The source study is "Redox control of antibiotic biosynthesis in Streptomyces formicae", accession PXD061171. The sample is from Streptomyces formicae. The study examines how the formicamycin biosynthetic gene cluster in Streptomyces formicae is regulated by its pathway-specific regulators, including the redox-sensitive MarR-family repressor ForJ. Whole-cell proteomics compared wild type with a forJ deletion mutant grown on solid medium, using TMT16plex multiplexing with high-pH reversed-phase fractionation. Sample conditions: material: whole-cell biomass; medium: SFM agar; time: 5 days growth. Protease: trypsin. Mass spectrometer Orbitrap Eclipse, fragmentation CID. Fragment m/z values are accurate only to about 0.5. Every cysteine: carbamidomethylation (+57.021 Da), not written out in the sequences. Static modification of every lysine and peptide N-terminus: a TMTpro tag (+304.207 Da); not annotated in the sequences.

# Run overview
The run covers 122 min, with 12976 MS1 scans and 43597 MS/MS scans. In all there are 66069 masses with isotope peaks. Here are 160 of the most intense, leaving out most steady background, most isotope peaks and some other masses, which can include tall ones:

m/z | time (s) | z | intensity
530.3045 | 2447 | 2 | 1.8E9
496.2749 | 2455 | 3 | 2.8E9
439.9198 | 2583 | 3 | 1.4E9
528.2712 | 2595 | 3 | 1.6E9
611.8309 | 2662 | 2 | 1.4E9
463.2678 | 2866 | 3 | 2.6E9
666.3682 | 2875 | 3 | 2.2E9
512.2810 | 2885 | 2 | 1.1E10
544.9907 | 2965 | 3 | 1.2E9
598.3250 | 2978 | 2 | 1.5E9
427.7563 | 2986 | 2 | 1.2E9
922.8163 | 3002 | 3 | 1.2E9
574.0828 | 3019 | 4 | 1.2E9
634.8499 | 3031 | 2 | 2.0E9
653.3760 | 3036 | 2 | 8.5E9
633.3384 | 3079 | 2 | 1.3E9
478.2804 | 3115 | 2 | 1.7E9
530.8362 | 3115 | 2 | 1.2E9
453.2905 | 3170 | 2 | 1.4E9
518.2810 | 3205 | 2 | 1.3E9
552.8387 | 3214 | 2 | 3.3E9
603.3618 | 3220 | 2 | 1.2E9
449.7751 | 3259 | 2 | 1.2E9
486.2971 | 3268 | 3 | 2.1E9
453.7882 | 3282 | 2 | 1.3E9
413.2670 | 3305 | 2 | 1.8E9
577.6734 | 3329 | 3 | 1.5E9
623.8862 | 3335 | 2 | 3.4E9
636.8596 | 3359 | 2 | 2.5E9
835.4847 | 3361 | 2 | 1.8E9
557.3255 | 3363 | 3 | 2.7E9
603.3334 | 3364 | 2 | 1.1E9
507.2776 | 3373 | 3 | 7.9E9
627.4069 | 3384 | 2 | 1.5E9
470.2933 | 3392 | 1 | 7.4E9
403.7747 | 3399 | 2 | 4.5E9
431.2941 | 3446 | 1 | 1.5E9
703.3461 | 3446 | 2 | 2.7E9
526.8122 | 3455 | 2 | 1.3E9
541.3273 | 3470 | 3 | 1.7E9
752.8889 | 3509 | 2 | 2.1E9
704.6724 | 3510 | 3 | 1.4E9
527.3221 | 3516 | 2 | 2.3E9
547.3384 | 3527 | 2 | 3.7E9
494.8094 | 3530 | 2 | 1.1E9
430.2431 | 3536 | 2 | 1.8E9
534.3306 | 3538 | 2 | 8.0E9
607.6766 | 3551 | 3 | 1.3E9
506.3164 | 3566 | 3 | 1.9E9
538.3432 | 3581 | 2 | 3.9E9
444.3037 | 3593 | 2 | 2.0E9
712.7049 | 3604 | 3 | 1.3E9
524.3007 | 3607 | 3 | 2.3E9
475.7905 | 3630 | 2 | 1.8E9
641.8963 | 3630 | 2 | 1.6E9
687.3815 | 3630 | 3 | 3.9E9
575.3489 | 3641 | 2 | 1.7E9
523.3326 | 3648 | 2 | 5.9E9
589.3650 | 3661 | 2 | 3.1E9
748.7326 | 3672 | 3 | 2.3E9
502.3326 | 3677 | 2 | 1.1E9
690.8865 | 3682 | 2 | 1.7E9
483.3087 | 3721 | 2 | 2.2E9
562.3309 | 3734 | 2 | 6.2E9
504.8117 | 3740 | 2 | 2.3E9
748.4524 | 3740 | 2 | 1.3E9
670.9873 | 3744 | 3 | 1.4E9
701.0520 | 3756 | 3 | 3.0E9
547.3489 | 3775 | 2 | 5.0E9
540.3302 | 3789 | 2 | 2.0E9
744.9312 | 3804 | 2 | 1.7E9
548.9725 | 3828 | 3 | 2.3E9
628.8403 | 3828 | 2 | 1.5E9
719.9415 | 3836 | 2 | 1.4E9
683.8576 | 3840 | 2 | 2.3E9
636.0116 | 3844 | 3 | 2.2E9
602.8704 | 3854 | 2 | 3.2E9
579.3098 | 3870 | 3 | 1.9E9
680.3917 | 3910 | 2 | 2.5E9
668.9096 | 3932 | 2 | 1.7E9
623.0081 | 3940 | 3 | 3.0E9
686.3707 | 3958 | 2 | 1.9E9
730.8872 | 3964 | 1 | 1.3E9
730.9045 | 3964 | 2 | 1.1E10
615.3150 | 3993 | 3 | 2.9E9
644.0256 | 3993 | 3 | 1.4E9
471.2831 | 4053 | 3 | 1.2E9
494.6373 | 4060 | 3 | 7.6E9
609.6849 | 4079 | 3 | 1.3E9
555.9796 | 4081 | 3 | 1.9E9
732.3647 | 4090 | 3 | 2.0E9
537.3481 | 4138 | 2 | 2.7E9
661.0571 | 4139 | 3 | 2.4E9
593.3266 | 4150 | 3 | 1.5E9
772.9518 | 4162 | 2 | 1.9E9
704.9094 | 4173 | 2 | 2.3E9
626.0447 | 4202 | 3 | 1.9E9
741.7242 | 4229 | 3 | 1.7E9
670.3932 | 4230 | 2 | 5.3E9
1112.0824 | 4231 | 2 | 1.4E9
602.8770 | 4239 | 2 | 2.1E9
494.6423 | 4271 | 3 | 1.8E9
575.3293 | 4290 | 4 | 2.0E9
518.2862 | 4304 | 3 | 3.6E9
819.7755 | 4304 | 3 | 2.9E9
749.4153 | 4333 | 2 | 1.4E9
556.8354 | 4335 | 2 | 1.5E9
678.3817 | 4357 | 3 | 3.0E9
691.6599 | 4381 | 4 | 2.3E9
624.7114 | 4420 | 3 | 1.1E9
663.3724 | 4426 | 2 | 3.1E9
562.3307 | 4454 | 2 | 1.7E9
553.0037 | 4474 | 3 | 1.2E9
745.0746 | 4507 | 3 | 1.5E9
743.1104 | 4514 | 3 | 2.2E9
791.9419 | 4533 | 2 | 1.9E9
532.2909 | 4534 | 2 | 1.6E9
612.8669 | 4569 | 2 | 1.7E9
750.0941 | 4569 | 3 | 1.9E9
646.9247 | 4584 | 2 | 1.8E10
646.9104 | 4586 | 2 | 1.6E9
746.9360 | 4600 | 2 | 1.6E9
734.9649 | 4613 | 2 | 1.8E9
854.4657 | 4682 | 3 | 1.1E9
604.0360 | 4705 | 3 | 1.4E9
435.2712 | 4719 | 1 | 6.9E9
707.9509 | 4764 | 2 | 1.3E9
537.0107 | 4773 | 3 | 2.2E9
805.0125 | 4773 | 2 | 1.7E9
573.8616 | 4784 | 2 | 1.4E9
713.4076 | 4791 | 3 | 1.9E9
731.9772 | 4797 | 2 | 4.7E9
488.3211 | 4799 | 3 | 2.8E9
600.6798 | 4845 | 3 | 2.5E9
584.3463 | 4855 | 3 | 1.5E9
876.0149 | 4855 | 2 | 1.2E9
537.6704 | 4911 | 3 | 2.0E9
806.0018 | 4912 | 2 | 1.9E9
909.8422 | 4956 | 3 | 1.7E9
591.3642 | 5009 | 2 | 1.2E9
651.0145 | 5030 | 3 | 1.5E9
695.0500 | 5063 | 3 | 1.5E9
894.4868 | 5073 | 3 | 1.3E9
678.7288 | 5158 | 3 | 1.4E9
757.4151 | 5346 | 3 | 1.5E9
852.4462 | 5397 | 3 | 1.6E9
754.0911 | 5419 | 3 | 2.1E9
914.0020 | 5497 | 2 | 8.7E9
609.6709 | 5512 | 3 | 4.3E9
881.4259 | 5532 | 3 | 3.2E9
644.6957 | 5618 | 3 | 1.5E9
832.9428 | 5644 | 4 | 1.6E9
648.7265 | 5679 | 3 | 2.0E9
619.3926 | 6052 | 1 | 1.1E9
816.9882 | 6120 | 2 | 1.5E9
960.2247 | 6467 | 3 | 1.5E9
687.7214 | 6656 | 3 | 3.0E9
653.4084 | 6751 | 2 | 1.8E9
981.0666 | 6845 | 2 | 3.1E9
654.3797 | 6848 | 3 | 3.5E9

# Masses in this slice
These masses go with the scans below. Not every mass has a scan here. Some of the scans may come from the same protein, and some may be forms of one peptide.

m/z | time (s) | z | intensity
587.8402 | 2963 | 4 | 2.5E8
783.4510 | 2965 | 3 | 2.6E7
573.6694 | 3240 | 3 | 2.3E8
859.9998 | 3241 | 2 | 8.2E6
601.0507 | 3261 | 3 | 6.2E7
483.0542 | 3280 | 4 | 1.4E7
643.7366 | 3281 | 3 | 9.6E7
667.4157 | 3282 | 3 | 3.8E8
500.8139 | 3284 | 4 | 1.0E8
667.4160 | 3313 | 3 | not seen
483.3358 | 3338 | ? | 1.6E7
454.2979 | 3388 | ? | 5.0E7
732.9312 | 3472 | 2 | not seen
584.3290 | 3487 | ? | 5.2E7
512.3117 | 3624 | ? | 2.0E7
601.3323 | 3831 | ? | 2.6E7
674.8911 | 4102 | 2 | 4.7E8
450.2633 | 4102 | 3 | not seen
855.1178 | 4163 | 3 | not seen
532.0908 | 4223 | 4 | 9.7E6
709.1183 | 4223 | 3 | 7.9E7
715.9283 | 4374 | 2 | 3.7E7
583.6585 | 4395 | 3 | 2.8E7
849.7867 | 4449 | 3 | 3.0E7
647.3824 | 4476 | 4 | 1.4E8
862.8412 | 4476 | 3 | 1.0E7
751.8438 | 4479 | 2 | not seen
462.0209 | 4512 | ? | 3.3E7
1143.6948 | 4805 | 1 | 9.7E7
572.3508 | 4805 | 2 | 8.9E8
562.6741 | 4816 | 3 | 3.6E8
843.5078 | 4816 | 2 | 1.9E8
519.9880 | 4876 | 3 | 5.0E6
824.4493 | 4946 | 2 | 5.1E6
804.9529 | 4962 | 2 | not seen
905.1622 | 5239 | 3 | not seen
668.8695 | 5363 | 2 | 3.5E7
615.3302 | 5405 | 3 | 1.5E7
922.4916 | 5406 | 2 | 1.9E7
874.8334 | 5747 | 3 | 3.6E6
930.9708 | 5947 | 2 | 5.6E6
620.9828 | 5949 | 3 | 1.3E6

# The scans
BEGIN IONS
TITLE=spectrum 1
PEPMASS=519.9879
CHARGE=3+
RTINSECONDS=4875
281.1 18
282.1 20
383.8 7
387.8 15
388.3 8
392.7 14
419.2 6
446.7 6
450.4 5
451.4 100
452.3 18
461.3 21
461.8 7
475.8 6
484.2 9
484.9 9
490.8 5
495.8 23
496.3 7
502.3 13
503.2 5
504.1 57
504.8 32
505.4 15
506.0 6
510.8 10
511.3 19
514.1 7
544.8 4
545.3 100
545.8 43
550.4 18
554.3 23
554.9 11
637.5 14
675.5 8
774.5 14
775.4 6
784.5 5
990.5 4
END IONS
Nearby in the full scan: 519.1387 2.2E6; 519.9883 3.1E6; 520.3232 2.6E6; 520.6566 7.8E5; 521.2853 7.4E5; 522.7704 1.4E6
Peaks accounted for:
ion	m/z
y1 +K	451.4
y2 +V	550.4
y3 +S	637.5
y4 +F	784.5
y4(2+)	392.7
b4	675.5
b5 +V	774.5
b5(2+)	387.8
b6(2+) +F	461.3
b7(2+) +S	504.8
b8(2+) +V	554.3
y4-18(2+)	383.8
b7-18	990.5
b7-18(2+)	495.8
b8-18(2+)	545.3
precursor-18(3+)	514.1
y1+i	452.3
b5+i	775.4
ID: AVEAVFSVK
Match probability: 99%
Close rivals: n/a
From: Large ribosomal subunit protein uL23 (rplW, A0A291QEF4)

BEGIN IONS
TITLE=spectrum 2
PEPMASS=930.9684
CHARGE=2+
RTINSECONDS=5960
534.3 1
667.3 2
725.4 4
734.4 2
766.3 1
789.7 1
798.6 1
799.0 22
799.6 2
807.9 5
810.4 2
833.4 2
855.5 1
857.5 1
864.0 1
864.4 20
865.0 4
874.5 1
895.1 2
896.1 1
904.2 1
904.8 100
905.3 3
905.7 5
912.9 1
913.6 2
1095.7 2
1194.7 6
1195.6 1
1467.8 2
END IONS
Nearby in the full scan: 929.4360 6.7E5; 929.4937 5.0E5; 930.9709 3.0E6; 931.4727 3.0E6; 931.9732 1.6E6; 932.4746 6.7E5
Peaks accounted for:
ion	m/z
y6	667.3
b5	833.4
b7 +VY	1095.7
b8 +V	1194.7
b11 +DGT	1467.8
b13(2+) +FI	864.4
b8+i	1195.6
ID: VDGAWVYVDGTFID
Match probability: 90%
Close rivals: n/a
From: UPF0225 protein KY5_1532c (KY5_1532c, A0A291Q457)

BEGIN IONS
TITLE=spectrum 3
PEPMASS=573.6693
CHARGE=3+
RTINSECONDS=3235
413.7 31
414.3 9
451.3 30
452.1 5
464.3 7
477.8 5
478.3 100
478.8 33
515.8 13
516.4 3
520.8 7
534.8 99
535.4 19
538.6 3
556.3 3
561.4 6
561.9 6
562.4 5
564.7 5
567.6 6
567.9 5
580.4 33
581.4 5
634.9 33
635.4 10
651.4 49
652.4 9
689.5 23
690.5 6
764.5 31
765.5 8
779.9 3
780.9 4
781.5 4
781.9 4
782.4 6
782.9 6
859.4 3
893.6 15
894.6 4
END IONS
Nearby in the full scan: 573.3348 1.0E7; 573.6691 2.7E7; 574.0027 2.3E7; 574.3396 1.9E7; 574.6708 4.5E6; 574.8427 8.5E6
Peaks accounted for:
ion	m/z
y1 +K	451.3
y2 +E	580.4
y3 +A	651.4
y4 +L	764.5
y5 +E	893.6
y6(2+) +H	515.8
b4	689.5
b5(2+) +H	413.7
b6(2+) +E	478.3
b7(2+) +L	534.8
b9(2+) +AE	634.9
y1+i	452.1
y2+i	581.4
y3+i	652.4
b4+i	690.5
y4+i	765.5
y5+i	894.6
ID: SPTVHELAEK
Match probability: 99%
Close rivals: n/a
From: RNA polymerase sigma factor (KY5_5371c, A0A291QFA0)

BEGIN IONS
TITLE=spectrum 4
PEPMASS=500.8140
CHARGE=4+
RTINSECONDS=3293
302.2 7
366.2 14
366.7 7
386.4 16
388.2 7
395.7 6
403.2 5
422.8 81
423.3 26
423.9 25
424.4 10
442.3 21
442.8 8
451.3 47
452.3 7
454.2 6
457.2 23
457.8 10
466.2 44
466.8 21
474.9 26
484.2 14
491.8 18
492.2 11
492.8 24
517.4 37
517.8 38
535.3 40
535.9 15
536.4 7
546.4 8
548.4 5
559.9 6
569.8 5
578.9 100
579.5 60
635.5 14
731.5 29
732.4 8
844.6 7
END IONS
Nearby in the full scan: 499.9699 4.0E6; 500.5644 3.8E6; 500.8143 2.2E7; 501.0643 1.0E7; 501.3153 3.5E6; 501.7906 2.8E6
Peaks accounted for:
ion	m/z
y1 +K	451.3
y2(2+) +K	442.3
y4(2+) +AD	535.3
y5(2+) +S	578.9
y5(3+)	386.4
y6(2+) +I	635.5
b3 +AVA	546.4
b5 +GQ	731.5
b5(2+)	366.2
b6 +I	844.6
b6(2+)	422.8
b7(2+) +S	466.2
y5-18(2+)	569.8
b8-18(2+)	492.8
b2-18 or b7-18(2+)	457.2
y1+i	452.3
b5+i	732.4
ID: AVAGQISADKK
Match probability: 99%
Close rivals: n/a
From: Putative lipoprotein (KY5_5078, A0A291QF03)

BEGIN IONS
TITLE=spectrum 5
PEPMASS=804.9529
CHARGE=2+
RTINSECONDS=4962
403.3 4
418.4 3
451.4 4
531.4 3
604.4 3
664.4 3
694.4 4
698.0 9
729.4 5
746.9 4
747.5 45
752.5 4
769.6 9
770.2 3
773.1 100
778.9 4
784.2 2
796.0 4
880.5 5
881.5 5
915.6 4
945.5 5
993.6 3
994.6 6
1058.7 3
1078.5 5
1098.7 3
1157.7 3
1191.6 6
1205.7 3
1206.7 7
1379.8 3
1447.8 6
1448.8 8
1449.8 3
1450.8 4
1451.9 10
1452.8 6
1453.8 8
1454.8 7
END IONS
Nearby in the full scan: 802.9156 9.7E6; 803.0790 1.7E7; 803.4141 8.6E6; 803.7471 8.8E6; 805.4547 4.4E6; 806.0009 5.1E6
Peaks accounted for:
ion	m/z
y1 +K	451.4
y3 +MF	729.4
y5 +SE	945.5
y6 +I	1058.7
y7 +V	1157.7
b3 +M[Oxidation]VI	664.4
b5 +SE	880.5
b6-18	993.6
precursor-18(2+)	796.0
ID: M[Oxidation]VISEMFK
Match probability: 90%
Close rivals: n/a
From: Putative lipoprotein (KY5_5078, A0A291QF03)

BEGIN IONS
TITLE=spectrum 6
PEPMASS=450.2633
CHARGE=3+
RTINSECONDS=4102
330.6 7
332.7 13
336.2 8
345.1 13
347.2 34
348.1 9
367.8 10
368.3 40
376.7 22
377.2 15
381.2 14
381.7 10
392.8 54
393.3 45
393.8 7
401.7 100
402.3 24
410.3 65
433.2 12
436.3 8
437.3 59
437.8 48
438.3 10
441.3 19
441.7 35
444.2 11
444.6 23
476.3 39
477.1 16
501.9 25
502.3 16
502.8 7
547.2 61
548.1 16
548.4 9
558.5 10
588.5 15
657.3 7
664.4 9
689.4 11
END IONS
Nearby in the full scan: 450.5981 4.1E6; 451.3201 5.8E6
Peaks accounted for:
ion	m/z
y3 +GDR	347.2
y4 +E	476.3
y5 +A	547.2
y6(2+) +L	330.6
y7(2+) +T	381.2
b3 +AIV	588.5
b4 +T	689.4
b5(2+) +L	401.7
b6(2+) +A	437.3
b7(2+) +E	501.9
b5-18(2+)	392.8
precursor-18(3+)	444.6
y4+i	477.1
y5+i	548.1
ID: AIVTLAEGDR
Match probability: 99%
Close rivals: n/a
From: Large ribosomal subunit protein uL23 (rplW, A0A291QEF4)

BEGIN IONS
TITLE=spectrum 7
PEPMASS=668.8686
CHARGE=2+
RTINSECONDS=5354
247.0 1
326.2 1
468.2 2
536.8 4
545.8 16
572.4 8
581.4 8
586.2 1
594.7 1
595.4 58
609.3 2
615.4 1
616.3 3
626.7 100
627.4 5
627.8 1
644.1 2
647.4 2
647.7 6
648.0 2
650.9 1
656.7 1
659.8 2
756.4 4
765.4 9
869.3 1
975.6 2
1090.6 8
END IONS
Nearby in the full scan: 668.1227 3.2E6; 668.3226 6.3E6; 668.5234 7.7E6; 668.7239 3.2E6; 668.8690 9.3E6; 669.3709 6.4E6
Peaks accounted for:
ion	m/z
y5	572.4
y7 +PS	756.4
b1 +Y	468.2
b2 +L	581.4
b4 +PS	765.4
b6 +PL	975.6
b7 +D	1090.6
precursor-18(2+)	659.8
ID: YLPSPLDVE
Match probability: 90%
Close rivals: n/a
From: Elongation factor G (fusA, A0A291QDD4)

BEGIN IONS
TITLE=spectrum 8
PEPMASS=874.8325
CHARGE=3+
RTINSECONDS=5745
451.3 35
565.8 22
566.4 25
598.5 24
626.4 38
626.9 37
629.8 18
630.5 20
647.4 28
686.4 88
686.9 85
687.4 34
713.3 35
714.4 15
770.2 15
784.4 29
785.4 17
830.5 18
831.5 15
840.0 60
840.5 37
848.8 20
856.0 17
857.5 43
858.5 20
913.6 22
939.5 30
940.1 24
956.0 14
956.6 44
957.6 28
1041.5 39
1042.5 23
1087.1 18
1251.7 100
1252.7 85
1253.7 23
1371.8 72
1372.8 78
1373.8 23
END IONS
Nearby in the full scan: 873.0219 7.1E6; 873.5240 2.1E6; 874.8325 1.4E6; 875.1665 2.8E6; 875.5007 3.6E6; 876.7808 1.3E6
Peaks accounted for:
ion	m/z
y1 +K	451.3
y2 +F	598.5
y3 +D	713.3
y4 +A	784.4
y5 +E	913.6
y7 +GA	1041.5
y9 +PI	1251.7
y9(2+)	626.4
b8(2+)	565.8
b9(2+) +Q	629.8
b10 +L	1371.8
b10(2+)	686.4
b16(2+)	956.0
y3+i	714.4
y4+i	785.4
y7+i	1042.5
y9+i	1252.7
ID: LGAQPIVM[Oxidation]QLPIGAEADFK
Match probability: 90%
Close rivals: n/a
From: a variant or close relative of Elongation factor G (fusA, A0A291QDD4)

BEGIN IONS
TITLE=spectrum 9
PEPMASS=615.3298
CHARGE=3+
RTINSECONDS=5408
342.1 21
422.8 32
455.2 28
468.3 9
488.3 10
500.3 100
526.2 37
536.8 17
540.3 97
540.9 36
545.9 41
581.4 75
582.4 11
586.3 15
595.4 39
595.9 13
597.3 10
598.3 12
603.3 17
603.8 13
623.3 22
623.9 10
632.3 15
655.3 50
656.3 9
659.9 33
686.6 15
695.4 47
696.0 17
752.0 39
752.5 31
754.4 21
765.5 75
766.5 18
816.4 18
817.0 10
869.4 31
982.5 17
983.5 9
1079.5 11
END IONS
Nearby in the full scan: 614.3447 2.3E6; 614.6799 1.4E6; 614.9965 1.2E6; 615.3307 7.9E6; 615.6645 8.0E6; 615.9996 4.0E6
Against scan 7, this peptide measures about 507.24 Da heavier. The peaks in common include that scan's b1, b2 and b4. Moved by the same mass: that scan's y5 to 1079.5 (y10 here).
Peaks accounted for:
ion	m/z
y3 +EGH	342.1
y4 +I	455.2
y5 +A	526.2
y6 +E	655.3
y7 +V	754.4
y8 +D	869.4
y9 +L	982.5
y10 +P	1079.5
y10(2+)	540.3
y12(2+) +PS	632.3
b1 +Y	468.3
b2 +L	581.4
b4 +PS	765.5
b6(2+) +PL	488.3
b7(2+) +D	545.9
b8(2+) +V	595.4
b9(2+) +E	659.9
b10(2+) +A	695.4
b11(2+) +I	752.0
b12(2+) +E	816.4
b7-18(2+)	536.8
b8-18(2+)	586.3
b10-18(2+)	686.6
b2+i	582.4
y6+i	656.3
b4+i	766.5
y9+i	983.5
ID: YLPSPLDVEAIEGH
Match probability: 99%
Close rivals: n/a
From: Elongation factor G (fusA, A0A291QDD4)

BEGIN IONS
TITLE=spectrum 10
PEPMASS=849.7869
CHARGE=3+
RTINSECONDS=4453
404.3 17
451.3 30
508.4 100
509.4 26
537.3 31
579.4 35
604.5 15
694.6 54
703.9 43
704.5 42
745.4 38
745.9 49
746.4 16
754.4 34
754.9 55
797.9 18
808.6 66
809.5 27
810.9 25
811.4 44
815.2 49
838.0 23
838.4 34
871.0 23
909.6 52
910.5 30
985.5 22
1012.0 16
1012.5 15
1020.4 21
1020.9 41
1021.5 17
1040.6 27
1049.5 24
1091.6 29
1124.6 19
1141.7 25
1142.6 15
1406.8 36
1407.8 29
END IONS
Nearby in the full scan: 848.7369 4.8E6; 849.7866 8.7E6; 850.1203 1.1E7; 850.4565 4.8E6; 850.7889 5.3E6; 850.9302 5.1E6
Peaks accounted for:
ion	m/z
y1 +K	451.3
y2 +G	508.4
y3 +A	579.4
y4 +D	694.6
y5 +N	808.6
y6 +T	909.6
y7 +M	1040.6
y8 +T	1141.7
b1 +V	404.3
b3 +TV	604.5
b8	1091.6
b11 +TDV	1406.8
b11(2+)	703.9
b12(2+) +T	754.4
b14(2+) +MT	871.0
b17(2+) +NDA	1020.9
b18(2+) +G	1049.5
y8-17	1124.6
b12-18(2+)	745.4
b13-18(2+)	810.9
b17-18(2+) or b17-17(2+)	1012.0
y2+i	509.4
y5+i	809.5
y6+i	910.5
y8+i	1142.6
b11+i	1407.8
ID: VTVSEGTLTDVTMTNDAGK
Match probability: 99%
Close rivals: n/a
From: Putative lipoprotein (KY5_5078, A0A291QF03)

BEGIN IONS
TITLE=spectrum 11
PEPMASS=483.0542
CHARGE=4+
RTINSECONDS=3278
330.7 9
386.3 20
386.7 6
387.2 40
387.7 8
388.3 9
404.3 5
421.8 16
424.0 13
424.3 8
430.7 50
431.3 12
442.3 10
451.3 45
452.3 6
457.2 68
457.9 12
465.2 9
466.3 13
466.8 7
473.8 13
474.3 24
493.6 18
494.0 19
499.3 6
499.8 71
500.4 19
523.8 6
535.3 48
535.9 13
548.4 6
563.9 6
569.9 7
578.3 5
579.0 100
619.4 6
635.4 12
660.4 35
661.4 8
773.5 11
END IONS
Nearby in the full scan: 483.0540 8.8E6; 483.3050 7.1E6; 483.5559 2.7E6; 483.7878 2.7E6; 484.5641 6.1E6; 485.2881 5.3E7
Against scan 4, the neutral mass is about 71.04 Da lighter. Shared peaks include that scan's y1, y2(2+), y4(2+), y5(2+) and y6(2+). Moved by the same mass, divided by the ion's charge: scan 4's b5 to 660.4 (b4 here), b6 to 773.5 (b5 here), b6(2+) to 387.2 (b5(2+) here), b7(2+) to 430.7 (b6(2+) here).
Peaks accounted for:
ion	m/z
y1 +K	451.3
y2(2+) +K	442.3
y3(2+) +D	499.8
y4(2+) +A	535.3
y5(2+) +S	579.0
y6(2+) +I	635.4
b1 +V	404.3
b4 +AGQ	660.4
b5 +I	773.5
b5(2+)	387.2
b6(2+) +S	430.7
b7(2+) +A	466.3
b8(2+) +D	523.8
y5-18(2+)	569.9
b6-18(2+)	421.8
y1+i	452.3
b4+i	661.4
ID: VAGQISADKK
Match probability: 99%
Close rivals: n/a
From: Putative lipoprotein (KY5_5078, A0A291QF03)

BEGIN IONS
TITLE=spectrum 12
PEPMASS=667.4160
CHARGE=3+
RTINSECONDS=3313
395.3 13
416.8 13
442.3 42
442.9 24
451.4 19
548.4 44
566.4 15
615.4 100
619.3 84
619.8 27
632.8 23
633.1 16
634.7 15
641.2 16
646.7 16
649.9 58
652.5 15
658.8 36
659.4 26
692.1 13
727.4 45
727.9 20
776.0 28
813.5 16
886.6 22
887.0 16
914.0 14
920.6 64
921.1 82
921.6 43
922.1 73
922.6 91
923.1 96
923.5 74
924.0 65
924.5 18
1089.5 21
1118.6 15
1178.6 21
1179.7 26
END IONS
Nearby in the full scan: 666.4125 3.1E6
Peaks accounted for:
ion	m/z
y1 +K	451.4
y2(2+) +K	442.3
y8(2+)	727.9
y10(2+) +VA	813.5
ID: AVAGQISADKK
Match probability: 90%
Close rivals: n/a
From: Putative lipoprotein (KY5_5078, A0A291QF03)

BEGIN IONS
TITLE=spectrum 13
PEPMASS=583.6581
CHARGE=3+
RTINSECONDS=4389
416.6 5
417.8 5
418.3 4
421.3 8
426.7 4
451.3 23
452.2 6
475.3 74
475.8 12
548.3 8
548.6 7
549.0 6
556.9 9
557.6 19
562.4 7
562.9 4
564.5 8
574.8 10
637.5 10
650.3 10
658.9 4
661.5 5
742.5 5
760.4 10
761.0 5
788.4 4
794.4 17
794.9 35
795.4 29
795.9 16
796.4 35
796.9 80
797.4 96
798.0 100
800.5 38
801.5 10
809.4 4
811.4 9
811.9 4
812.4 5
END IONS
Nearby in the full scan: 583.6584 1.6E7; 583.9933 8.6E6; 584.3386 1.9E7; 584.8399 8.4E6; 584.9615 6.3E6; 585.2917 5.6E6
Peaks accounted for:
ion	m/z
y1 +K	451.3
y2 +W	637.5
y3 +Y	800.5
b5(2+)	475.3
b6(2+) +Y	556.9
b7(2+) +W	650.3
y3+i	801.5
ID: FRPEDYWK
Match probability: 98%
Close rivals: n/a
From: Putative lipoprotein (KY5_5078, A0A291QF03)

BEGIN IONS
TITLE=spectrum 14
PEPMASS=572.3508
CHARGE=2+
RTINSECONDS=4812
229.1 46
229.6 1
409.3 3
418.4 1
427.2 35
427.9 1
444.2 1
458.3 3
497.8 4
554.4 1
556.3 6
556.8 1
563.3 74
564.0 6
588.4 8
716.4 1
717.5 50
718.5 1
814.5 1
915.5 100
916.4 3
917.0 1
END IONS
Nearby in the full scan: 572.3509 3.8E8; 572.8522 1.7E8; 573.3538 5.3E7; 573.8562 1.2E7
Peaks accounted for:
ion	m/z
y2 +PL	229.1
y4 +PT	427.2
y5 +E	556.3
b3 +IAV	588.4
b4 +E	717.5
b5 +P	814.5
b6 +T	915.5
y4-18	409.3
precursor-18(2+)	563.3
b4+i	718.5
b6+i	916.4
ID: IAVEPTPL
Match probability: 99%
Close rivals: n/a
From: Large ribosomal subunit protein uL23 (rplW, A0A291QEF4)

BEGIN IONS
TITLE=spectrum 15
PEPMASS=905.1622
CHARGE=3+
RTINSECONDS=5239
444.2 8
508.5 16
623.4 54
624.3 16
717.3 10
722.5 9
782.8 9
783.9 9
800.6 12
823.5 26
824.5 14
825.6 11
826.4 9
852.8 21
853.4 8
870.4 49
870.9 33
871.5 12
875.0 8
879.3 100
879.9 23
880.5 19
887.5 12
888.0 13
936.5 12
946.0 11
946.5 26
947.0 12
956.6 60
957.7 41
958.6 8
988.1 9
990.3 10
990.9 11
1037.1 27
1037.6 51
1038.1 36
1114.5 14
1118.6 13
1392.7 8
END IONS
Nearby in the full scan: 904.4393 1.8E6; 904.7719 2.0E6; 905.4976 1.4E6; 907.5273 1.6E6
Peaks accounted for:
ion	m/z
y2 +GK	508.5
y3 +D	623.4
y4 +V	722.5
y5 +T	823.5
y6 +L	936.5
y13(2+)	879.3
b5	800.6
b7 +GV	956.6
b15(2+)	946.5
b14-18(2+)	880.5
b17-18(2+)	1037.1
y3+i	624.3
y5+i	824.5
ID: STPPIGVPDGFNYQLTVDGK
Match probability: 90%
Close rivals: n/a
From: Metalloprotease (KY5_2645, A0A291Q862)

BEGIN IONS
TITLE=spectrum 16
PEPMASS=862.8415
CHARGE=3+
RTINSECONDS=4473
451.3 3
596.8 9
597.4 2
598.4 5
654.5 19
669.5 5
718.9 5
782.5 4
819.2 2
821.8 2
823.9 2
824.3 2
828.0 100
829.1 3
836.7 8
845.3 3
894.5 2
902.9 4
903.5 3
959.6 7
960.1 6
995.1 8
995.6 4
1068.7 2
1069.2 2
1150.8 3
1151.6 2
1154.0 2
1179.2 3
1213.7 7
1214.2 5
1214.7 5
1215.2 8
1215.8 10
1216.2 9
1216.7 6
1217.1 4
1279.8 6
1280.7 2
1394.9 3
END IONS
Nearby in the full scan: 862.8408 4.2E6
Peaks accounted for:
ion	m/z
y1 +K	451.3
y2 +F	598.4
y3 +A	669.5
y4 +L	782.5
y8	1150.8
y9 +E	1279.8
y10 +D	1394.9
b5(2+)	596.8
b6(2+) +D	654.5
b7(2+) +E	718.9
b11(2+)	902.9
b12(2+) +L	959.6
b13(2+) +A	995.1
y8+i	1151.6
y9+i	1280.7
ID: RKPSDDEPLSALAFK
Match probability: 99%
Close rivals: n/a
From: Elongation factor G (fusA, A0A291QDD4)

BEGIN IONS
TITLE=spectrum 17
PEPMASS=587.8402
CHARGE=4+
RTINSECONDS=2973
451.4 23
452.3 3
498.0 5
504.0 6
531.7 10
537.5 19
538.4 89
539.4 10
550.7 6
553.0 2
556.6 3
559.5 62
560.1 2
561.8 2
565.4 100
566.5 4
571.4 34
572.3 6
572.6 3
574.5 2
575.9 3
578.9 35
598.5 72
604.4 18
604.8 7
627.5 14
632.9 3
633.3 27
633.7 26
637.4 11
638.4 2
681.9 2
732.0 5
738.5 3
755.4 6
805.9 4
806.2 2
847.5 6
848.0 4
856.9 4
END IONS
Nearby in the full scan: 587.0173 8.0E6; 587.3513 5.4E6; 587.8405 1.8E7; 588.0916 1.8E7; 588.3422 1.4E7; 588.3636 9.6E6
Peaks accounted for:
ion	m/z
y1 +K	451.4
y2 +S	538.4
y3 +V	637.4
y4 +T	738.5
y7(2+) +SFT	537.5
b7(2+)	681.9
b8(2+) +F	755.4
b10(3+) +TT	571.4
b11(3+) +V	604.4
b12(3+) +S	633.7
y1+i	452.3
y2+i	539.4
ID: KAHENSSFTTVSK
Match probability: 99%
Close rivals: n/a
From: Putative lipoprotein (KY5_5078, A0A291QF03)

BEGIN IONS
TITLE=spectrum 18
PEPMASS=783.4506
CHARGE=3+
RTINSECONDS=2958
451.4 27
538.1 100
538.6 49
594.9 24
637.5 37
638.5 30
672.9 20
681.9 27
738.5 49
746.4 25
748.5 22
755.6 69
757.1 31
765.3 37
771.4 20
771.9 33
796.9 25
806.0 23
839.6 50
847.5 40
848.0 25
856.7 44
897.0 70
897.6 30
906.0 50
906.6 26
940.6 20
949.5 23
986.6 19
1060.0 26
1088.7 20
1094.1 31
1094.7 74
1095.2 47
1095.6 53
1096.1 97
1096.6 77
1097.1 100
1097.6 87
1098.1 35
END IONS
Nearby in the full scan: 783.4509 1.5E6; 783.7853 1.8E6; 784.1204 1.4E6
The same neutral mass as scan 17, at another charge and at about the same time. The peaks in common include that scan's b7(2+), b8(2+), y1, y3 and y4.
Peaks accounted for:
ion	m/z
y1 +K	451.4
y3 +VS	637.5
y4 +T	738.5
y5 +T	839.6
y6 +F	986.6
b5(2+)	594.9
b7(2+) +SS	681.9
b8(2+) +F	755.6
b9(2+) +T	806.0
b10(2+) +T	856.7
b11(2+) +V	906.0
b12(2+) +S	949.5
b7-18(2+)	672.9
b8-18(2+)	746.4
b12-18(2+)	940.6
ID: KAHENSSFTTVSK
Match probability: 99%
Close rivals: n/a
From: Putative lipoprotein (KY5_5078, A0A291QF03)

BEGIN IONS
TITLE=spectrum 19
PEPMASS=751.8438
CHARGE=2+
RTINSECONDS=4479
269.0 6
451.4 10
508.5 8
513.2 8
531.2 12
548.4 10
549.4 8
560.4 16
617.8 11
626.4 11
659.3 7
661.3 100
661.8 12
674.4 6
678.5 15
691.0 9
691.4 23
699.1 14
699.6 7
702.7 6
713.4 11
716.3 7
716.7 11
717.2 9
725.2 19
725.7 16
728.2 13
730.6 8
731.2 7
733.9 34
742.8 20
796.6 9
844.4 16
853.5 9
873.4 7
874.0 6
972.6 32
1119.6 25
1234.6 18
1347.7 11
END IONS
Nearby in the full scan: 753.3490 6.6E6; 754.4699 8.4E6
Peaks accounted for:
ion	m/z
y2 +SY	269.0
y4 +FD	531.2
y5 +Q	659.3
b3 +ASY	626.4
b4 +S	713.4
b5 +M	844.4
b6 +Q	972.6
b7 +F	1119.6
b8 +D	1234.6
y4-18	513.2
precursor-18(2+)	742.8
ID: ASYSMQFDSY
Match probability: 99%
Close rivals: n/a
From: Elongation factor G (fusA, A0A291QDD4)

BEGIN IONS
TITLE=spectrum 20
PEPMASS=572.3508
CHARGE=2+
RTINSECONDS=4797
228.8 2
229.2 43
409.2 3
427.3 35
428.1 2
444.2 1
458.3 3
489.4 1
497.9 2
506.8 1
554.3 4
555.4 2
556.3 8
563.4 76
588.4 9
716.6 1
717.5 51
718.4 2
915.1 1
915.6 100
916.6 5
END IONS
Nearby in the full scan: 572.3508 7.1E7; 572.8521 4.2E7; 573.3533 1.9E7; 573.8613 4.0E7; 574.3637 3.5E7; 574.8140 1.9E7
Same precursor as scan 14 and at about the same time. Recurring here: that scan's b3, b4, b6, y2, y4 and y5.
Peaks accounted for:
ion	m/z
y2 +PL	229.2
y4 +PT	427.3
y5 +E	556.3
b3 +IAV	588.4
b4 +E	717.5
b6 +PT	915.6
y4-18	409.2
precursor-18(2+)	563.4
y4+i	428.1
b4+i	718.4
b6+i	916.6
ID: IAVEPTPL
Match probability: 99%
Close rivals: n/a
From: Large ribosomal subunit protein uL23 (rplW, A0A291QEF4)

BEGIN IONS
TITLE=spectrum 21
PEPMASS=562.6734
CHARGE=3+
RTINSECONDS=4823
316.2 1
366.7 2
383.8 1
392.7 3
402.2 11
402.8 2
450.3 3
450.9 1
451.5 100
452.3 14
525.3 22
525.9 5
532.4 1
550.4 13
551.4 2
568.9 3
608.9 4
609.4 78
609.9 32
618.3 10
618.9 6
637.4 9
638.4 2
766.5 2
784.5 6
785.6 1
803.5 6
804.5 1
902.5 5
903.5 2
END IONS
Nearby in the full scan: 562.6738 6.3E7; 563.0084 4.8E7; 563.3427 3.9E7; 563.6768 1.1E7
Compared with scan 1, the neutral mass is about 128.06 Da heavier. Recurring here: scan 1's y2, y3, y4 and y4(2+). Moved by the same mass, divided by the ion's charge: that scan's b4 to 803.5 (b5 here), b5 to 902.5 (b6 here), b6(2+) to 525.3 (b7(2+) here), b7(2+) to 568.9 (b8(2+) here), b8(2+) to 618.3 (b9(2+) here).
Peaks accounted for:
ion	m/z
y2 +VK	550.4
y3 +S	637.4
y4 +F	784.5
y4(2+)	392.7
b5	803.5
b5(2+)	402.2
b6 +V	902.5
b7(2+) +F	525.3
b8(2+) +S	568.9
b9(2+) +V	618.3
y4-18	766.5
b9-18(2+)	609.4
y1 or b6(2+)	451.5
y2+i	551.4
y3+i	638.4
y4+i	785.6
b5+i	804.5
b6+i	903.5
ID: QAVEAVFSVK
Match probability: 99%
Close rivals: n/a
From: Large ribosomal subunit protein uL23 (rplW, A0A291QEF4)

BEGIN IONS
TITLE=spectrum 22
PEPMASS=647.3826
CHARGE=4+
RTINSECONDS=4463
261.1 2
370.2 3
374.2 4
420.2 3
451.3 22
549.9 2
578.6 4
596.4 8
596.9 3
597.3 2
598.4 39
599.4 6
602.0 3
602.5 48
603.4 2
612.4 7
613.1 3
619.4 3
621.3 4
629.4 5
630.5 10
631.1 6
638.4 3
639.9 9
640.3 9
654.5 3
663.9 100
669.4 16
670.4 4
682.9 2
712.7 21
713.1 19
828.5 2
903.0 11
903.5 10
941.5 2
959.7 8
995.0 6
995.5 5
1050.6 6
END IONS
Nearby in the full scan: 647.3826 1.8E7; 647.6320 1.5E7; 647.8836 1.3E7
The same neutral mass as scan 16, at another charge and at about the same time. The peaks in common include that scan's b6(2+), b11(2+), b12(2+), b13(2+), y1, y2 and y3.
Peaks accounted for:
ion	m/z
y1 +K	451.3
y2 +F	598.4
y3 +A	669.4
b6(2+)	654.5
b11(2+)	903.0
b11(3+)	602.5
b12(2+) +L	959.7
b13(2+) +A	995.0
b13(3+)	663.9
b14(3+) +F	712.7
y9(2+) or b12(3+)	640.3
y2+i	599.4
y3+i	670.4
ID: RKPSDDEPLSALAFK
Match probability: 99%
Close rivals: n/a
From: Elongation factor G (fusA, A0A291QDD4)

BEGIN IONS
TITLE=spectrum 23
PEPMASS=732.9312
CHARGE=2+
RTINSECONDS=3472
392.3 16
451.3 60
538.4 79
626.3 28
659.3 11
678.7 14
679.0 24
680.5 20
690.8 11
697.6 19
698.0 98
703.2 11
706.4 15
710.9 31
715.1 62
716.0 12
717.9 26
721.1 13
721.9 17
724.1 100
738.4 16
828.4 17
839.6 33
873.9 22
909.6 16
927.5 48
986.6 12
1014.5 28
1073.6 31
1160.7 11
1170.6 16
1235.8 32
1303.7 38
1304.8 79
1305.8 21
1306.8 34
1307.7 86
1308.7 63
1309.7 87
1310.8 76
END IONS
Compared with scan 18, this peptide measures about 883.48 Da lighter. The peaks in common include scan 18's y4, y5 and y6.
Peaks accounted for:
ion	m/z
y2 +SK	538.4
y4 +TV	738.4
y5 +T	839.6
y6 +F	986.6
y7 +S	1073.6
b1 +S	392.3
b3 +SF	626.3
b5 +TT	828.4
b6 +V	927.5
b7 +S	1014.5
b6-18	909.6
y1 or a2	451.3
precursor-18(2+)	724.1
ID: SSFTTVSK
Match probability: 99%
Close rivals: n/a
From: Putative lipoprotein (KY5_5078, A0A291QF03)

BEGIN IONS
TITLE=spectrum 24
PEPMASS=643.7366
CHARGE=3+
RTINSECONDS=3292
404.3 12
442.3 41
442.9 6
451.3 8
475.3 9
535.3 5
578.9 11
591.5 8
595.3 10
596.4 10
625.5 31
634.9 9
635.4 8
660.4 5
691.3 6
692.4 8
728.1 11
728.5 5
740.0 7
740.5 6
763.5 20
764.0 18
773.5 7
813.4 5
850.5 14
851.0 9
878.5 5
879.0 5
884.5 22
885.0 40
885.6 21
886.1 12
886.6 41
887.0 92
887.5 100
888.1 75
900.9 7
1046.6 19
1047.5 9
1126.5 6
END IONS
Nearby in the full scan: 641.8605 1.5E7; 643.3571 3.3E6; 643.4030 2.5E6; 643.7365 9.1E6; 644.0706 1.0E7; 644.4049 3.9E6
The same neutral mass as scan 11, in a different charge state and at about the same time. Recurring here: that scan's b1, b4, b5, y1, y2(2+), y4(2+), y5(2+) and y6(2+).
Peaks accounted for:
ion	m/z
y1 +K	451.3
y2(2+) +K	442.3
y4(2+) +AD	535.3
y5(2+) +S	578.9
y6(2+) +I	635.4
y8(2+) +GQ	728.1
y9(2+) +A	763.5
b1 +V	404.3
b2 +A	475.3
b4 +GQ	660.4
b5 +I	773.5
b8 +SAD	1046.6
b9(2+) +K	740.0
b8+i	1047.5
ID: VAGQISADKK
Match probability: 99%
Close rivals: n/a
From: Putative lipoprotein (KY5_5078, A0A291QF03)

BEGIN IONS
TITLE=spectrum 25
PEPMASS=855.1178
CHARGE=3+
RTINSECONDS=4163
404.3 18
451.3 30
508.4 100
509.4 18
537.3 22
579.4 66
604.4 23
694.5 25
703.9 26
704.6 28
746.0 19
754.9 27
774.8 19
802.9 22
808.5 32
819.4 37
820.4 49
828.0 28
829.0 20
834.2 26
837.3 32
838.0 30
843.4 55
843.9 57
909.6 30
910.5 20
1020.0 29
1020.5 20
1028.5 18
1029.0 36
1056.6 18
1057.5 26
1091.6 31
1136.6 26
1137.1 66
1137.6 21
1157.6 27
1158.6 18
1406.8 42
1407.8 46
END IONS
Relative to scan 10, this peptide measures about 15.99 Da heavier. Recurring here: scan 10's b11, b11(2+), y1, y2, y3, y4, y5 and y6. Shifted by that mass, divided by the ion's charge: scan 10's b17(2+) to 1029.0, b18(2+) to 1057.5, y7 to 1056.6, y8 to 1157.6.
Peaks accounted for:
ion	m/z
y1 +K	451.3
y2 +G	508.4
y3 +A	579.4
y4 +D	694.5
y5 +N	808.5
y6 +T	909.6
y7 +M[Oxidation]	1056.6
y8 +T	1157.6
y13(2+)	843.9
b1 +V	404.3
b3 +TV	604.4
b5 +SE	820.4
b8 +GTL	1091.6
b11 +TDV	1406.8
b11(2+)	703.9
b12(2+) +T	754.9
b13(2+) +M[Oxidation]	828.0
b17(2+)	1029.0
b18(2+) +G	1057.5
b17-18(2+) or b17-17(2+)	1020.0
y2+i	509.4
y6+i	910.5
y8+i	1158.6
b11+i	1407.8
ID: VTVSEGTLTDVTM[Oxidation]TNDAGK
Match probability: 99%
Close rivals: n/a
From: Putative lipoprotein (KY5_5078, A0A291QF03)

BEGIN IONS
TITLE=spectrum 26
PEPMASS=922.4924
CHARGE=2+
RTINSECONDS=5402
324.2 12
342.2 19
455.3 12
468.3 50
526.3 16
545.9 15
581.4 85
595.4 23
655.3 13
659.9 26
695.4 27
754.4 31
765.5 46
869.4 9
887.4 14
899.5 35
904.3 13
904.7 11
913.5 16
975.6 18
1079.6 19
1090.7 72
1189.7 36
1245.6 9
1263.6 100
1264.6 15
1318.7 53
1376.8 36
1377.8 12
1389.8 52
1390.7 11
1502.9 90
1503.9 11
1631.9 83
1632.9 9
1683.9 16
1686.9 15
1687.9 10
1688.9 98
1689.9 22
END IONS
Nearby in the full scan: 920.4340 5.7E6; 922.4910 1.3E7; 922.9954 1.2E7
The same neutral mass as scan 9, in a different charge state and at about the same time. Shared peaks include scan 9's b4, y3, y4, y5, y6, y7, y8 and y10.
Peaks accounted for:
ion	m/z
y3 +EGH	342.2
y4 +I	455.3
y5 +A	526.3
y6 +E	655.3
y7 +V	754.4
y8 +D	869.4
y10 +PL	1079.6
y12 +PS	1263.6
y13 +L	1376.8
b1 +Y	468.3
b2 +L	581.4
b4 +PS	765.5
b6 +PL	975.6
b7 +D	1090.7
b8 +V	1189.7
b9 +E	1318.7
b10 +A	1389.8
b11 +I	1502.9
b12 +E	1631.9
b13 +G	1688.9
y3-18	324.2
y12-18	1245.6
precursor-18(2+)	913.5
y12+i	1264.6
y13+i	1377.8
b10+i	1390.7
b11+i	1503.9
b12+i	1632.9
b13+i	1689.9
ID: YLPSPLDVEAIEGH
Match probability: 99%
Close rivals: n/a
From: Elongation factor G (fusA, A0A291QDD4)

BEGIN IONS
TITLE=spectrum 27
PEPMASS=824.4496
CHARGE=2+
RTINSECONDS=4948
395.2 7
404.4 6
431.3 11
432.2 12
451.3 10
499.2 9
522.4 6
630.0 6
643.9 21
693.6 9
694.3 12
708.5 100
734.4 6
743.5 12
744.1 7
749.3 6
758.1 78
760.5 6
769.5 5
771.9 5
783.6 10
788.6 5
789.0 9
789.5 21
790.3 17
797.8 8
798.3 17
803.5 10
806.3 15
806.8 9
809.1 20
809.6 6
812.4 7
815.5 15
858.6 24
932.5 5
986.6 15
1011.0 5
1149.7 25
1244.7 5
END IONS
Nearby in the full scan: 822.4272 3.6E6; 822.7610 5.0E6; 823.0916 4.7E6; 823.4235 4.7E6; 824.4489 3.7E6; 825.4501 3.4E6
Peaks accounted for:
ion	m/z
y4	499.2
y7 +GAY	790.3
y11	1244.7
b1 +V	404.4
b4 +ILL	743.5
b5 +D	858.6
b7 +GA	986.6
b8 +Y	1149.7
b9(2+) +H	643.9
b10(2+) +E	708.5
b11(2+) +V	758.1
precursor-18(2+)	815.5
ID: VILLDGAYHEVD
Match probability: 99%
Close rivals: n/a
From: Elongation factor G (fusA, A0A291QDD4)

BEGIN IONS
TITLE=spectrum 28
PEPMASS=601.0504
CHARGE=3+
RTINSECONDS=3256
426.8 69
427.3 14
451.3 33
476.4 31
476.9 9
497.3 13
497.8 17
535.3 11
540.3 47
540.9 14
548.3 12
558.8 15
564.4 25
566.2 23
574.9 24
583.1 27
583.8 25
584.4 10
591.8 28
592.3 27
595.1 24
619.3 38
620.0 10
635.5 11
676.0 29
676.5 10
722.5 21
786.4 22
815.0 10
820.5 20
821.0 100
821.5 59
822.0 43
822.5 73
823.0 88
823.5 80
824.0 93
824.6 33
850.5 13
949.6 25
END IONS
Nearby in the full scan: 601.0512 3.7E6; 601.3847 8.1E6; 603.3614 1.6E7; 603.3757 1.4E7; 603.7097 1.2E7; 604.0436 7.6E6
Peaks accounted for:
ion	m/z
y1 +K	451.3
y2 +I	564.4
y3 +A	635.5
y4 +S	722.5
y5 +Q	850.5
y6 +V	949.6
b2(2+) +KD	426.8
b3(2+) +V	476.4
b4(2+) +Q	540.3
b5(2+) +S	583.8
b6(2+) +A	619.3
b7(2+) +I	676.0
b5-18(2+)	574.9
precursor-18(3+)	595.1
ID: KDVQSAIK
Match probability: 99%
Close rivals: n/a
From: Putative lipoprotein (KY5_5078, A0A291QF03)

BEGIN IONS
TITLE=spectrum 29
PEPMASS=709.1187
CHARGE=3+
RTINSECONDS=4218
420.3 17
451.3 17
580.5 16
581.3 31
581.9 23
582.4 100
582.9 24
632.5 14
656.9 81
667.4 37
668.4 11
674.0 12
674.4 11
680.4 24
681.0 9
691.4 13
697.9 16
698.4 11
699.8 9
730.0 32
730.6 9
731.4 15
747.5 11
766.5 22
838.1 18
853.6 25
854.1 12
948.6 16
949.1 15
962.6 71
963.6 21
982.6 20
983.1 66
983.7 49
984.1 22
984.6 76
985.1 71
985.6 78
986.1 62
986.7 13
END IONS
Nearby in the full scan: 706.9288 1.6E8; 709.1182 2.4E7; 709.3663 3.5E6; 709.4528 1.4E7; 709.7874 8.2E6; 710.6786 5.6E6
Peaks accounted for:
ion	m/z
y1 +K	451.3
y2 +E	580.5
y3 +S	667.4
y4 +V	766.5
y6 +PV	962.6
y7(2+) +K	697.9
y8(2+) +V	747.5
y10(2+) +VL	853.6
b1 +D	420.3
b3 +VL	632.5
b4 +V	731.4
b5(2+) +K	582.4
b7(2+) +PV	680.4
b8(2+) +V	730.0
b10(2+) +SE	838.1
y3+i	668.4
y6+i	963.6
ID: DVLVKPVVSEK
Match probability: 99%
Close rivals: n/a
From: Large ribosomal subunit protein uL23 (rplW, A0A291QEF4)

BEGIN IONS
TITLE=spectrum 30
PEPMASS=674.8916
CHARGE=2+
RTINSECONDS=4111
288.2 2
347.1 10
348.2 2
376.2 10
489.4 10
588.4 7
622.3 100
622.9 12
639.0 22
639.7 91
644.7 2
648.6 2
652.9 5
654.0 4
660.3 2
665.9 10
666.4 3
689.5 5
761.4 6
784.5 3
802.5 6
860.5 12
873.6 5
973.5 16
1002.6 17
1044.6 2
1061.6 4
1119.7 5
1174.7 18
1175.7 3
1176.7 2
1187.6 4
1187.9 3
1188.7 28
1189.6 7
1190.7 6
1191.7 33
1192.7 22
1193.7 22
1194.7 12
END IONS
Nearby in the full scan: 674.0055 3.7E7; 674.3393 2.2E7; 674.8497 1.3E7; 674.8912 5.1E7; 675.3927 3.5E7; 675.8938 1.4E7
Same neutral mass as scan 6, at another charge and at about the same time. Shared peaks include scan 6's b3, b4 and y3.
Peaks accounted for:
ion	m/z
y3 +GDR	347.1
y6 +LAE	660.3
y7 +T	761.4
y8 +V	860.5
y9 +I	973.5
b1 +A	376.2
b2 +I	489.4
b3 +V	588.4
b4 +T	689.5
b5 +L	802.5
b6 +A	873.6
b7 +E	1002.6
b9 +GD	1174.7
b5-18	784.5
precursor-18(2+)	665.9
b9+i	1175.7
ID: AIVTLAEGDR
Match probability: 99%
Close rivals: n/a
From: Large ribosomal subunit protein uL23 (rplW, A0A291QEF4)

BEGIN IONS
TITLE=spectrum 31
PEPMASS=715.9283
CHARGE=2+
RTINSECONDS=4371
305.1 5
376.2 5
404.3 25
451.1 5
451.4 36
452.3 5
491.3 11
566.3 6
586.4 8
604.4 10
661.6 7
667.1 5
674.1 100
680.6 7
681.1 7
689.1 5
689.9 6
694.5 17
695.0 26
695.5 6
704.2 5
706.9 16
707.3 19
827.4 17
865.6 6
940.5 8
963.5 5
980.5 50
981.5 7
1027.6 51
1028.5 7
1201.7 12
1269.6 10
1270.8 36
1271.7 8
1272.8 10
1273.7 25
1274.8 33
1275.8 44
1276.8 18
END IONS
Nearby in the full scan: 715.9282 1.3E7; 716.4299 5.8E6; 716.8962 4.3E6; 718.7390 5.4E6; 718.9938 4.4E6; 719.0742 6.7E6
Peaks accounted for:
ion	m/z
y1 +K	451.4
y2 +D	566.3
y4 +NF	827.4
y5 +I	940.5
y6 +S	1027.6
b1 +V	404.3
b2 +S	491.3
b3 +I	604.4
b5 +NF	865.6
b6 +D	980.5
b3-18	586.4
b6-17	963.5
a1	376.2
precursor-18(2+)	706.9
y1+i	452.3
b6+i	981.5
y6+i	1028.5
ID: VSINFDK
Match probability: 98%
Close rivals: n/a
From: Putative lipoprotein (KY5_5078, A0A291QF03)

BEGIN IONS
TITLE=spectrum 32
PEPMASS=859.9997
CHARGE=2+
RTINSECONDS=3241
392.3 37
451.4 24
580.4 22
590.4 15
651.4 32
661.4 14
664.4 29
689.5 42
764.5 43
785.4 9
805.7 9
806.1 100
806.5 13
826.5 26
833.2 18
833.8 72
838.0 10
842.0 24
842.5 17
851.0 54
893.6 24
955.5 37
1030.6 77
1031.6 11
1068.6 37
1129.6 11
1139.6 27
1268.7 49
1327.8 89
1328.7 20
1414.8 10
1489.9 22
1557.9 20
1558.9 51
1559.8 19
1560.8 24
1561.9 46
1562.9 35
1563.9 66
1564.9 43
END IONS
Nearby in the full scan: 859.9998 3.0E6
Same neutral mass as scan 3, at another charge and at about the same time. Recurring here: that scan's b4, y1, y2, y3, y4 and y5.
Peaks accounted for:
ion	m/z
y1 +K	451.4
y2 +E	580.4
y3 +A	651.4
y4 +L	764.5
y5 +E	893.6
y6 +H	1030.6
y7 +V	1129.6
y9 +PT	1327.8
y9(2+)	664.4
b1 +S	392.3
b3 +PT	590.4
b4 +V	689.5
b5 +H	826.5
b6 +E	955.5
b7 +L	1068.6
b8 +A	1139.6
b9 +E	1268.7
a4	661.4
precursor-18(2+)	851.0
y6+i	1031.6
y9+i	1328.7
ID: SPTVHELAEK
Match probability: 99%
Close rivals: n/a
From: RNA polymerase sigma factor (KY5_5371c, A0A291QFA0)

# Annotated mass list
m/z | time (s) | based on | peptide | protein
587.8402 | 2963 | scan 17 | KAHENSSFTTVSK | Putative lipoprotein (A0A291QF03)
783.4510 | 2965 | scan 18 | KAHENSSFTTVSK | Putative lipoprotein (A0A291QF03)
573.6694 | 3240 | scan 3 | SPTVHELAEK | RNA polymerase sigma factor (A0A291QFA0)
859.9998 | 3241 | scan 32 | SPTVHELAEK | RNA polymerase sigma factor (A0A291QFA0)
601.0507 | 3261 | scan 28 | KDVQSAIK | Putative lipoprotein (A0A291QF03)
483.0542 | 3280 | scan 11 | VAGQISADKK | Putative lipoprotein (A0A291QF03)
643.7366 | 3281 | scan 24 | VAGQISADKK | Putative lipoprotein (A0A291QF03)
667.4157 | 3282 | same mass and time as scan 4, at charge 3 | AVAGQISADKK | Putative lipoprotein (A0A291QF03)
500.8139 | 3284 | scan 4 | AVAGQISADKK | Putative lipoprotein (A0A291QF03)
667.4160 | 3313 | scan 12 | AVAGQISADKK | Putative lipoprotein (A0A291QF03)
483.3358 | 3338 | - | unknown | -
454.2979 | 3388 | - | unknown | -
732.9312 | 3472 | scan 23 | SSFTTVSK | Putative lipoprotein (A0A291QF03)
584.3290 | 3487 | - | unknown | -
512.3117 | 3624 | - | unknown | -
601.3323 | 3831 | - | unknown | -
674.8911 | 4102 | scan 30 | AIVTLAEGDR | rplW
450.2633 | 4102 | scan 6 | AIVTLAEGDR | rplW
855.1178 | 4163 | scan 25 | VTVSEGTLTDVTM[Oxidation]TNDAGK | Putative lipoprotein (A0A291QF03)
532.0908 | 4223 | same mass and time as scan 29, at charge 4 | DVLVKPVVSEK | rplW
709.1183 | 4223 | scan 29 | DVLVKPVVSEK | rplW
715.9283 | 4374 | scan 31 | VSINFDK | Putative lipoprotein (A0A291QF03)
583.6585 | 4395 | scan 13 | FRPEDYWK | Putative lipoprotein (A0A291QF03)
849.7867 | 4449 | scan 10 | VTVSEGTLTDVTMTNDAGK | Putative lipoprotein (A0A291QF03)
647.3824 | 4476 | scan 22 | RKPSDDEPLSALAFK | fusA
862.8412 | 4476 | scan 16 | RKPSDDEPLSALAFK | fusA
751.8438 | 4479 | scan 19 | ASYSMQFDSY | fusA
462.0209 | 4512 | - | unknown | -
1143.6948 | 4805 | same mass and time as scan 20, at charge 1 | IAVEPTPL | rplW
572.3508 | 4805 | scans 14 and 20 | IAVEPTPL | rplW
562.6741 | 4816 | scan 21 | QAVEAVFSVK | rplW
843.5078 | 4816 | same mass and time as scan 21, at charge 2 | QAVEAVFSVK | rplW
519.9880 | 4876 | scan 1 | AVEAVFSVK | rplW
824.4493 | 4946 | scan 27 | VILLDGAYHEVD | fusA
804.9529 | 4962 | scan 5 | M[Oxidation]VISEMFK | Putative lipoprotein (A0A291QF03)
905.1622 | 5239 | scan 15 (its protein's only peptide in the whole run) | STPPIGVPDGFNYQLTVDGK | Metalloprotease (A0A291Q862) (rests on one peptide)
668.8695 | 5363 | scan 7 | YLPSPLDVE | fusA
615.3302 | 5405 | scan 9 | YLPSPLDVEAIEGH | fusA
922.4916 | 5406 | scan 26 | YLPSPLDVEAIEGH | fusA
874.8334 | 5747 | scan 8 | LGAQPIVM[Oxidation]QLPIGAEADFK | a variant or close relative of fusA
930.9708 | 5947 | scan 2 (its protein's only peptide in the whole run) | VDGAWVYVDGTFID | UPF0225 protein KY5_1532c (A0A291Q457) (rests on one peptide)
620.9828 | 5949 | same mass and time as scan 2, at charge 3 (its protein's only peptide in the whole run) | VDGAWVYVDGTFID | UPF0225 protein KY5_1532c (A0A291Q457) (rests on one peptide)

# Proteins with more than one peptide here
- Scans 1, 6, 14, 20, 21, 29 and 30: 5 peptides of Large ribosomal subunit protein uL23 (rplW, A0A291QEF4). These scans cover residues 33-40, 49-59, 84-93 and 122-131 of its 139 residues.
- Scans 4, 5, 10, 11, 12, 13, 17, 18, 23, 24, 25, 28 and 31: 9 peptides of Putative lipoprotein (KY5_5078, A0A291QF03). These scans cover residues 80-109, 136-148, 170-176, 182-189, 210-217 and 292-299 of its 418 residues.
- Scans 7, 8, 9, 16, 19, 22, 26 and 27: 6 peptides of Elongation factor G (fusA, A0A291QDD4) or of its close relatives.